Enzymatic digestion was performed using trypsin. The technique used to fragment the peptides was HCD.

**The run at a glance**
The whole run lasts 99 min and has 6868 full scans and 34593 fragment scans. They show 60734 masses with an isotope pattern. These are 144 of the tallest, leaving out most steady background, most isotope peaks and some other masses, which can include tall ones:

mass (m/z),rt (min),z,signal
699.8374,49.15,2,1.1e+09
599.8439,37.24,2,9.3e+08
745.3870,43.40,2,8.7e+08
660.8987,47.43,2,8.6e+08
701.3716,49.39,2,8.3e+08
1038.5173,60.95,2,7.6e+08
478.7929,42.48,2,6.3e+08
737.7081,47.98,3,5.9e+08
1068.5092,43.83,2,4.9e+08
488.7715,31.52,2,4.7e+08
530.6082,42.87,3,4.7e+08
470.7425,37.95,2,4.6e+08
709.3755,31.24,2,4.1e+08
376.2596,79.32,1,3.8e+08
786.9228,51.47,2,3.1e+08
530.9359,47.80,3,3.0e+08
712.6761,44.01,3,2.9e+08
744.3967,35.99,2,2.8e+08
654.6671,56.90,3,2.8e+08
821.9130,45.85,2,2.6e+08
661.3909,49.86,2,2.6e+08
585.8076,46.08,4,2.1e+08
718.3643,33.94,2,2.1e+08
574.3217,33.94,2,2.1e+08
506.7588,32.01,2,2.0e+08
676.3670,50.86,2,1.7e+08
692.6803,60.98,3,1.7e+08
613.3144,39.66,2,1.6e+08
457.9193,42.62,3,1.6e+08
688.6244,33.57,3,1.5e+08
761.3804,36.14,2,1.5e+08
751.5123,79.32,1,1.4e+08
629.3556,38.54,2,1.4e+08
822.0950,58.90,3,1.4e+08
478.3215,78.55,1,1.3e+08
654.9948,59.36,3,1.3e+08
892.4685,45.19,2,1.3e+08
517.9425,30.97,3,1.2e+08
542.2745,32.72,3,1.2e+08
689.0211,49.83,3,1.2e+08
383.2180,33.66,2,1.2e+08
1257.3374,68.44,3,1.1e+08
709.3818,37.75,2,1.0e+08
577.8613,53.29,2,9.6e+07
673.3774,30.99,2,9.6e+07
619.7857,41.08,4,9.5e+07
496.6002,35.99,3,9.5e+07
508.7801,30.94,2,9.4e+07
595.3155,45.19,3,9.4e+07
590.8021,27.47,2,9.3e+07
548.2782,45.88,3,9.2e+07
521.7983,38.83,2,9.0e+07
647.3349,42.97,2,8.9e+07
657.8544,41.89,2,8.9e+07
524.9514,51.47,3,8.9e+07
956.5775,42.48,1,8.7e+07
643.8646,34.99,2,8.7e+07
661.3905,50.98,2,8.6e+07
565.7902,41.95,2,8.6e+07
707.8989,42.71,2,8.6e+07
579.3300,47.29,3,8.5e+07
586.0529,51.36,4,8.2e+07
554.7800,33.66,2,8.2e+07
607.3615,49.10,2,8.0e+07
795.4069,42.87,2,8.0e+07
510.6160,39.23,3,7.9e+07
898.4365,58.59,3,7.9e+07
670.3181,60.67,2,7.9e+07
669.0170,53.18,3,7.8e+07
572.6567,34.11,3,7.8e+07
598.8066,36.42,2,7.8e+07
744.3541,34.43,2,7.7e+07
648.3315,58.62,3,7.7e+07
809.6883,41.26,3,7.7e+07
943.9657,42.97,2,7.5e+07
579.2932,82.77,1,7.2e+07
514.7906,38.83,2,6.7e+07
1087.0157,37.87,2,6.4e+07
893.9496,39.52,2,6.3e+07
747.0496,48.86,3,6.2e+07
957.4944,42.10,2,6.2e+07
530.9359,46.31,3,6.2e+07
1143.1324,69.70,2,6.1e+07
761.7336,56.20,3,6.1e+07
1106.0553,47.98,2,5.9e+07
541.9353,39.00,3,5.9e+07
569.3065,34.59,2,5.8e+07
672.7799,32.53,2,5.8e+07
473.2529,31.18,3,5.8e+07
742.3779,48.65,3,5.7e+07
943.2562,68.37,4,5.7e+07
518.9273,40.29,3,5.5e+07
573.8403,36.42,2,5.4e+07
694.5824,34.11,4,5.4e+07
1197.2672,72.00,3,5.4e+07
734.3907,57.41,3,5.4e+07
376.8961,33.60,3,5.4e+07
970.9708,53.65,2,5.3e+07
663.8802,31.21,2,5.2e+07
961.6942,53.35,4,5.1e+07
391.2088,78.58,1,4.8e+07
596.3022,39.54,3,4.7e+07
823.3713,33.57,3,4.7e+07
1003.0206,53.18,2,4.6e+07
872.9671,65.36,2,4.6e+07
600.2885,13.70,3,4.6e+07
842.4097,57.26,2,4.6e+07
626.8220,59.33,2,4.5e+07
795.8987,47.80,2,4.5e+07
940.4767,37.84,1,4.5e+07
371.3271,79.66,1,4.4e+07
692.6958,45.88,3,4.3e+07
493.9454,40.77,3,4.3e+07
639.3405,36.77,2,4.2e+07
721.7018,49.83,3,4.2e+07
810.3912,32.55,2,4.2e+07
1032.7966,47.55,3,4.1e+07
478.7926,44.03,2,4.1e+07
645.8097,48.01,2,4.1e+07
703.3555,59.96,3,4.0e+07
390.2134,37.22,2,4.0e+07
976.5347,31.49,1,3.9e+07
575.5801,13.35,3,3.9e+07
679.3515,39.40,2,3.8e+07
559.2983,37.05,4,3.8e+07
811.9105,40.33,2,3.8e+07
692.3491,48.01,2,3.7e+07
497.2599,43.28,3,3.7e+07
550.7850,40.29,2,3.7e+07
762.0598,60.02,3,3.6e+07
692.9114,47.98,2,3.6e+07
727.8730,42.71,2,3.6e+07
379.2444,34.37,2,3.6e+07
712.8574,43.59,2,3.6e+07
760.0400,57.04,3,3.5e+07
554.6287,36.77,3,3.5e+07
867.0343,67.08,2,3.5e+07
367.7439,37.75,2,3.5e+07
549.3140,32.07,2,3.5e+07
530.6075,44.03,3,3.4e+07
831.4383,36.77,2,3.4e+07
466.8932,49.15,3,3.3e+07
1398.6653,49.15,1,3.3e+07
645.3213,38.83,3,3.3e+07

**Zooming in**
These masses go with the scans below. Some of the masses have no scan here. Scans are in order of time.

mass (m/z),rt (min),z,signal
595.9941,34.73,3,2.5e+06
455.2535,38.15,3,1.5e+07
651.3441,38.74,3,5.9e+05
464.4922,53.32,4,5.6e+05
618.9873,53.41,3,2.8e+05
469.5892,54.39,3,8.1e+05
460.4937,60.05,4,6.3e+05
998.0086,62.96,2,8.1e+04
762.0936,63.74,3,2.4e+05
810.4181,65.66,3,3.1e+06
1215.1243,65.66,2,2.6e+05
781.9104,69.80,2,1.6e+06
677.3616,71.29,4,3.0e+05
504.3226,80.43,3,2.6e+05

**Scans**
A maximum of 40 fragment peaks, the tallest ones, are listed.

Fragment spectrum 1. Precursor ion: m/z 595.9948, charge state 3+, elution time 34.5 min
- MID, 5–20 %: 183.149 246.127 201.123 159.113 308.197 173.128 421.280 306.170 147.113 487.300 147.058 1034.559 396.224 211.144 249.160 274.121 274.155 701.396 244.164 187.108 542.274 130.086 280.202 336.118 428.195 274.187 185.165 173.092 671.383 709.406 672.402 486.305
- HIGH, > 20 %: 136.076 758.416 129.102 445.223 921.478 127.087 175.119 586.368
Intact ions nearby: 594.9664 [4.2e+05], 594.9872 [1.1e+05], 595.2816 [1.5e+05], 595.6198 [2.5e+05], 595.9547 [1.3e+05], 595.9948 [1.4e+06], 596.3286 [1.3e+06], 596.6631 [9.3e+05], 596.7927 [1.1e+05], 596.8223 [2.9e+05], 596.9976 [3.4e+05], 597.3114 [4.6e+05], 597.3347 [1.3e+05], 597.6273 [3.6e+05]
Putative peptide: C[Carbamidomethyl]VK[Carbamidomethyl]PPIIYGDVSRPK, very low; or [Carbamidomethyl]-C[Carbamidomethyl]VKPPIIYGDVSRPK, very low
Ions assigned (best match): y1+ = 147.113; y2+ = 244.164; y4+ = 487.300; y5+ = 586.368; y6+ = 701.396; y7+ = 758.416; y8+ = 921.478; y9+ = 1034.559; y12++ = 671.383; b3+ = 445.223; b4+ = 542.274; y1-H2O+ = 129.102; y1-NH3+ = 130.086; b3-NH3+ = 428.195; int(VS-CO) = 159.113; int(PI-CO) = 183.149; int(VS) = 187.108; int(PI) = 211.144; int(PPI) = 308.197; int(YGD) = 336.118; int(PPII) = 421.280; imm(Y) = 136.076

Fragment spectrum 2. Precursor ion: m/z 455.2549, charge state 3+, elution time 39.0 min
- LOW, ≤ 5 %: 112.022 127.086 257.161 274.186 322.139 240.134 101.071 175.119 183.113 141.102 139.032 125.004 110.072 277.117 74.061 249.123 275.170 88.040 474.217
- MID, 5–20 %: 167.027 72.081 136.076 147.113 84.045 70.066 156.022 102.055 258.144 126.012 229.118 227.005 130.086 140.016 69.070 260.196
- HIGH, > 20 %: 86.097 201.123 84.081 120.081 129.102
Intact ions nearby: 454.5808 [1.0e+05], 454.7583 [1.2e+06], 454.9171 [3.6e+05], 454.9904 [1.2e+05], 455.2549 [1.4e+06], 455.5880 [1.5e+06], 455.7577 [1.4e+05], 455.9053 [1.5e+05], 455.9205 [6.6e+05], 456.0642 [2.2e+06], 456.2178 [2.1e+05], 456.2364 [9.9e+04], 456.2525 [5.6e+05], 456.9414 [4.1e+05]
Putative peptide: TKEDIIEFIQK, fairly high
Ions assigned: y1+ = 147.113; y1++ = 74.061; y2+ = 275.170; b4+ = 474.217; y1-H2O+ = 129.102; y1-NH3+ = 130.086; y2-H2O+ = 257.161; y2-NH3+ = 258.144; imm(E-H2O) = 84.045; imm(K-NH3) = 84.081; imm(L/I) = 86.097; imm(D) = 88.040; imm(Q) = 101.071; imm(E) = 102.055; imm(F) = 120.081

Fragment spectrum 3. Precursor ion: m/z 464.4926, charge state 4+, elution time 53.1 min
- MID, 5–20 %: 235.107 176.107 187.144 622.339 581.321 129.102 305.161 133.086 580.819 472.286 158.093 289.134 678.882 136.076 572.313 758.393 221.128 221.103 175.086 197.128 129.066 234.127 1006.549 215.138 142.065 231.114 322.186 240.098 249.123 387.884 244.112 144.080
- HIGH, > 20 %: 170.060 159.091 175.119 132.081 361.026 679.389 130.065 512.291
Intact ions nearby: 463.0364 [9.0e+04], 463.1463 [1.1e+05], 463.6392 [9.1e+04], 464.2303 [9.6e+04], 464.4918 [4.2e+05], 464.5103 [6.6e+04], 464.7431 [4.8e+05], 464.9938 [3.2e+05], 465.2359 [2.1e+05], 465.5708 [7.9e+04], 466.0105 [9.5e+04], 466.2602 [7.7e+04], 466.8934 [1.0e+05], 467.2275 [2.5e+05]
Putative peptide: WFTLM[Oxidation]HSTRPFIFR, fairly high
Ions assigned: y1+ = 175.119; y2+ = 322.186; y5+ = 679.389; y8++ = 512.291; y9++ = 580.819; y1-NH3+ = 158.093; y2-NH3+ = 305.161; y8-NH3+ = 1006.549; imm(W) = 159.091; y9++ isotope = 581.321

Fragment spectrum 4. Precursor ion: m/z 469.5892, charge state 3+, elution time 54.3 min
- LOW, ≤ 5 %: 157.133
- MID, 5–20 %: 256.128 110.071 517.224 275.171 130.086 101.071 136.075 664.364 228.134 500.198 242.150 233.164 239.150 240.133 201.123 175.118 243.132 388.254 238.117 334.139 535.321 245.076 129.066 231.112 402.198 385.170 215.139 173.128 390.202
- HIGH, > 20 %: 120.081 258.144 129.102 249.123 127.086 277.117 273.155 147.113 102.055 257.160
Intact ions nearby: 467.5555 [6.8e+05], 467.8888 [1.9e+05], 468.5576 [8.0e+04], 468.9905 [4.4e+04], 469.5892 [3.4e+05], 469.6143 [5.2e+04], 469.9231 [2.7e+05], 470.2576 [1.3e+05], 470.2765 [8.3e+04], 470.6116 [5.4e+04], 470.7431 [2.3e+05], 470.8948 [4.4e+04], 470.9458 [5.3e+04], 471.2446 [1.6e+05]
Against scan 2, the neutral mass is about 43.00 Da heavier. Recurring here: scan 2's y1+ and y2+. Moved by the same mass: that scan's b4+ to 517.224.
Putative peptide: TK[Carbamyl]EDIIEFIQK, medium; or [Carbamyl]-TKEDIIEFIQK, very low
Ions assigned (best match): y1+ = 147.113; y2+ = 275.171; y3+ = 388.254; y4+ = 535.321; y5+ = 664.364; b2+ = 273.155; b3+ = 402.198; b4+ = 517.224; y1-H2O+ = 129.102; y1-NH3+ = 130.086; y2-H2O+ = 257.160; y2-NH3+ = 258.144; b2-NH3+ = 256.128; b3-NH3+ = 385.170; b4-NH3+ = 500.198; int(IE-CO) = 215.139; int(IQ) = 242.150; int(IE) = 243.132; int(ED) = 245.076; int(EF-CO) = 249.123; int(EF) = 277.117; int(IEF) = 390.202; imm(Q) = 101.071; imm(E) = 102.055; imm(F) = 120.081

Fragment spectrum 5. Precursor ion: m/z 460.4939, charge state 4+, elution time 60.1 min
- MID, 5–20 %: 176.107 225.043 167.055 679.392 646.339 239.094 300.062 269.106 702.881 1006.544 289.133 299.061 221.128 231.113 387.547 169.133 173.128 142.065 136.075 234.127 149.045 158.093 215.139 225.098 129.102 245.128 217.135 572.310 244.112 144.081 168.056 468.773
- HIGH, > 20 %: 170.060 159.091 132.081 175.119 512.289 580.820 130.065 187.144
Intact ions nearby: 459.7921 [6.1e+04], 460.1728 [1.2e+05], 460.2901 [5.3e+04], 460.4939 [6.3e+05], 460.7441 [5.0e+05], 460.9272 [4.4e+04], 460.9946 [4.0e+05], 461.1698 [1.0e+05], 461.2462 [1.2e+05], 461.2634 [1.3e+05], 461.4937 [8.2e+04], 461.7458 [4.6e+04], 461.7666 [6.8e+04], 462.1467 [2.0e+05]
Relative to scan 3, the neutral mass is about 15.99 Da lighter. Shared peaks include scan 3's y1+, y5+, y8++ and y9++.
Putative peptide: WFTLMHSTRPFIFR, high
Ions assigned: y1+ = 175.119; y5+ = 679.392; y7++ = 468.773; y8++ = 512.289; y9++ = 580.820; y9+++ = 387.547; y10++ = 646.339; y11++ = 702.881; y1-NH3+ = 158.093; y8-NH3+ = 1006.544; y9-NH3++ = 572.310; imm(W) = 159.091

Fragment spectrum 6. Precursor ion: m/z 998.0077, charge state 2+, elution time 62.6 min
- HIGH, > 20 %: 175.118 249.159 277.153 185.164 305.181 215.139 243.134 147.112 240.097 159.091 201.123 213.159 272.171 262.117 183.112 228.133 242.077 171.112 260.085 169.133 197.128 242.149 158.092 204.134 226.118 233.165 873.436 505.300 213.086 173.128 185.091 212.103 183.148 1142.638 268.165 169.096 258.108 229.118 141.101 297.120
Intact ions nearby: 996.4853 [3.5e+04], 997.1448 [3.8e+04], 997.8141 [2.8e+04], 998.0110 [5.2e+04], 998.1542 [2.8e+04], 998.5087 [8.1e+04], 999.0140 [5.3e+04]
Putative peptide: YLLEQGLLDGDC[Carbamidomethyl]LTVTGK, fairly high
Ions assigned: y1+ = 147.112; y2+ = 204.134; y3+ = 305.181; y5+ = 505.300; b2+ = 277.153; a2+ = 249.159

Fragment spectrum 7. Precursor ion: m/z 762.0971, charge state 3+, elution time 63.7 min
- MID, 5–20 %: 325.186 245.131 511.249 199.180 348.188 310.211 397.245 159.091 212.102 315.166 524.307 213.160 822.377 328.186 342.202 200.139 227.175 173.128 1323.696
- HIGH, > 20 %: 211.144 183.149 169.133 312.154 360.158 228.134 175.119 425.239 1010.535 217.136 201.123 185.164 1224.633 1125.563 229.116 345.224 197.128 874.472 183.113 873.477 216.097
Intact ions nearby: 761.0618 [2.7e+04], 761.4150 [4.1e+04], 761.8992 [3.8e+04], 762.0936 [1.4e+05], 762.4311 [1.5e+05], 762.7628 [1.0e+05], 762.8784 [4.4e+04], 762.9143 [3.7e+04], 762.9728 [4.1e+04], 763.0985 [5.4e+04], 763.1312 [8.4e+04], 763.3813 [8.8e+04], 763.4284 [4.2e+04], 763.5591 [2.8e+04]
Putative peptide: INPLVPVDLVVDHSVQVDVAR, high
Ions assigned: y1+ = 175.119; y3+ = 345.224; y8+ = 873.477; y9+ = 1010.535; y10+ = 1125.563; y11+ = 1224.633; y12+ = 1323.696; y16++ = 874.472; b2+ = 228.134; b3+ = 325.186; a2+ = 200.139; int(PLV) = 310.211; int(PVD) = 312.154; int(SVQ) = 315.166; int(VDL) = 328.186; int(PVDL) = 425.239; int(PVDLV) = 524.307

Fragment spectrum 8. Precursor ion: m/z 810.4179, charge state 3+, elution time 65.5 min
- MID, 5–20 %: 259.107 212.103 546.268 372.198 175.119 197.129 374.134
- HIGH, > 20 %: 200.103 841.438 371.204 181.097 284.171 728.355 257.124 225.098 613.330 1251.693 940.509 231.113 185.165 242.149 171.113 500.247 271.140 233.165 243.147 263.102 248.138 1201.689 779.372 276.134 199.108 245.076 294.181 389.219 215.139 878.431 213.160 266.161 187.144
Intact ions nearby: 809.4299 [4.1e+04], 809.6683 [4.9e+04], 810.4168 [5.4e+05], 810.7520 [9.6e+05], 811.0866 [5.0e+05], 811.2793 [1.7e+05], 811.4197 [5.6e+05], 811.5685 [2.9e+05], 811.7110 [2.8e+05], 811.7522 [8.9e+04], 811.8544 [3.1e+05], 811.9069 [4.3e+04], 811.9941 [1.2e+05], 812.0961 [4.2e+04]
Putative peptide: AAGAQFIQFDEPTLVLDLESHK, high
Ions assigned: y2+ = 284.171; y3+ = 371.204; y4+ = 500.247; y5+ = 613.330; y6+ = 728.355; y7+ = 841.438; y8+ = 940.509; y11+ = 1251.693; b3+ = 200.103; b4+ = 271.140; b6+ = 546.268; y2-H2O+ = 266.161; a4+ = 243.147; int(GAQ) = 257.124; int(QFI) = 389.219

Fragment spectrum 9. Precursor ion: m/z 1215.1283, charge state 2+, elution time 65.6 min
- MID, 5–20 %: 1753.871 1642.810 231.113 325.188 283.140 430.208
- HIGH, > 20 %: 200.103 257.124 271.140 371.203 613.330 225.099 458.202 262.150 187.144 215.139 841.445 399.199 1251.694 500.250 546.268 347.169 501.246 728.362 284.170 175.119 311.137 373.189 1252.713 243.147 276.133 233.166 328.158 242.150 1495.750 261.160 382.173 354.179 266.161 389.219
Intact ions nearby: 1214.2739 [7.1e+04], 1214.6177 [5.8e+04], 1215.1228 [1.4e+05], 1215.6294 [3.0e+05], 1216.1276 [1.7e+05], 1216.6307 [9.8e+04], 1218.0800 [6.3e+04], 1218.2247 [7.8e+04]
The same neutral mass as scan 8, in a different charge state and at about the same time. Recurring here: scan 8's b6+, y2+, y3+, y4+, y5+, y6+, y7+ and y11+.
Putative peptide: AAGAQFIQFDEPTLVLDLESHK, fairly high
Ions assigned: y2+ = 284.170; y3+ = 371.203; y4+ = 500.250; y5+ = 613.330; y6+ = 728.362; y7+ = 841.445; y11+ = 1251.694; y13+ = 1495.750; y14+ = 1642.810; b3+ = 200.103; b4+ = 271.140; b5+ = 399.199; b6+ = 546.268; y2-H2O+ = 266.161; y3-NH3+ = 354.179; y15-NH3+ = 1753.871; b5-NH3+ = 382.173; a4+ = 243.147; int(TL-CO) = 187.144; int(TL) = 215.139; int(SH) = 225.099; int(FI-CO) = 233.166; int(IQ) = 242.150; int(GAQ) = 257.124; int(FI) = 261.160; int(QF) = 276.133; int(AQF) = 347.169; int(QFI) = 389.219

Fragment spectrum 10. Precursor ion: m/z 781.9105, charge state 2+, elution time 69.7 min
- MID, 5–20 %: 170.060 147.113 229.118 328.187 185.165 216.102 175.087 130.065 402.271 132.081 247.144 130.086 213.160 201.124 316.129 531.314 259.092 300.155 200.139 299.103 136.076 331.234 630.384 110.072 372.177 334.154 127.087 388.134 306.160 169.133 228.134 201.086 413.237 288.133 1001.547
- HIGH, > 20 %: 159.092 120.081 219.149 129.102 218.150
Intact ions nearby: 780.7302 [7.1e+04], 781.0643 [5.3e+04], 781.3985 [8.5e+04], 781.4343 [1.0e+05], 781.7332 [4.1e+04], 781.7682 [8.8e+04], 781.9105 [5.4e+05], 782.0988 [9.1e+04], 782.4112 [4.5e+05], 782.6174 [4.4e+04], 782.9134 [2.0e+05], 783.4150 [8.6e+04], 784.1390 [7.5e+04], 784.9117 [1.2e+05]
Putative peptide: VFWEEELVEAIAK, high
Ions assigned: y1+ = 147.113; y2+ = 218.150; y3+ = 331.234; y4+ = 402.271; y5+ = 531.314; y6+ = 630.384; y9+ = 1001.547; b2+ = 247.144; y1-H2O+ = 129.102; y1-NH3+ = 130.086; y2-H2O+ = 200.139; y2-NH3+ = 201.124; a2+ = 219.149; int(LV-CO) = 185.165; int(EA) = 201.086; int(LV) = 213.160; int(VE) = 229.118; int(EE) = 259.092; int(WE-CO) = 288.133; int(VEA) = 300.155; int(FW-CO) = 306.160; int(WE) = 316.129; int(FW) = 334.154; int(EEL) = 372.177; int(EEE) = 388.134; int(LVEA) = 413.237; imm(F) = 120.081; imm(W) = 159.092

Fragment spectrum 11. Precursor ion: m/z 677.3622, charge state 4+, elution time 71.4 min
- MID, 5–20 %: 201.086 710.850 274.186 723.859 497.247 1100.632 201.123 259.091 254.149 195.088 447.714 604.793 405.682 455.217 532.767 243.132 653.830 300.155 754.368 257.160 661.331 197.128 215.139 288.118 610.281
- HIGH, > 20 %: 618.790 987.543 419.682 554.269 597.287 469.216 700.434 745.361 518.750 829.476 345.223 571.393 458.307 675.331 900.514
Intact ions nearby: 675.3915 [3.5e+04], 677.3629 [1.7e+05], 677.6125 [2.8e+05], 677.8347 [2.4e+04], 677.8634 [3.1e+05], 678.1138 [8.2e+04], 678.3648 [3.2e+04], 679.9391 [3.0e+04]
Putative peptide: HGGK[Carbamyl]DYHVVAEIASVLSAEELLAVR, medium
Ions assigned: y2+ = 274.186; y3+ = 345.223; y4+ = 458.307; y5+ = 571.393; y6+ = 700.434; y7+ = 829.476; y8+ = 900.514; y9+ = 987.543; y10+ = 1100.632; b2+ = 195.088; b7++ = 419.682; b8++ = 469.216; b9++ = 518.750; b10++ = 554.269; b11++ = 618.790; b12++ = 675.331; b13++ = 710.850; b14++ = 754.368; y2-NH3+ = 257.160; b11-NH3++ = 610.281; b14-H2O++ = 745.361; int(AE) = 201.086; int(LS) = 201.123; int(EI-CO) = 215.139; int(EI) = 243.132; int(EE) = 259.091; int(SAE) = 288.118; int(VAE) = 300.155

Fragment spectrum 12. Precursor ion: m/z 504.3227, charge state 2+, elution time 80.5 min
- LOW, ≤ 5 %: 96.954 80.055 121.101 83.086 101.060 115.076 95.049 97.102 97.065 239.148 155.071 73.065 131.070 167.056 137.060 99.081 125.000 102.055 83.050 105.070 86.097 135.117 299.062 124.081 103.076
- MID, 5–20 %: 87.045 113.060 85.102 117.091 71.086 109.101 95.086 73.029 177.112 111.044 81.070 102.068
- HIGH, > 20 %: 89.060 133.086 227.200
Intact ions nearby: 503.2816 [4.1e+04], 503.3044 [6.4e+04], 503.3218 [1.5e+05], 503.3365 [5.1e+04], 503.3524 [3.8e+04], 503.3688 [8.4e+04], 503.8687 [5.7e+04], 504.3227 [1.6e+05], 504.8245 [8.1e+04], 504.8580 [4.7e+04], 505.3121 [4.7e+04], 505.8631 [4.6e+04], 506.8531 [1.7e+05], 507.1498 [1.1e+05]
Putative peptide: no reliable match

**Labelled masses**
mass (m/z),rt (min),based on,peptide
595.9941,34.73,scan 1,C[Carbamidomethyl]VK[Carbamidomethyl]PPIIYGDVSRPK (only a guess)
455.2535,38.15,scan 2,TKEDIIEFIQK
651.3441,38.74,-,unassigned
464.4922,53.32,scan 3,WFTLM[Oxidation]HSTRPFIFR
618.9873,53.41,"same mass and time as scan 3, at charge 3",WFTLM[Oxidation]HSTRPFIFR
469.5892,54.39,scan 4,TK[Carbamyl]EDIIEFIQK (site uncertain)
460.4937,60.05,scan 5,WFTLMHSTRPFIFR
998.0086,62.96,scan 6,YLLEQGLLDGDC[Carbamidomethyl]LTVTGK
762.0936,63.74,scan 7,INPLVPVDLVVDHSVQVDVAR
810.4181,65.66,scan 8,AAGAQFIQFDEPTLVLDLESHK
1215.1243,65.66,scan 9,AAGAQFIQFDEPTLVLDLESHK
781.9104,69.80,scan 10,VFWEEELVEAIAK
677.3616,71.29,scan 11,HGGK[Carbamyl]DYHVVAEIASVLSAEELLAVR (uncertain)
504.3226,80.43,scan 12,unassigned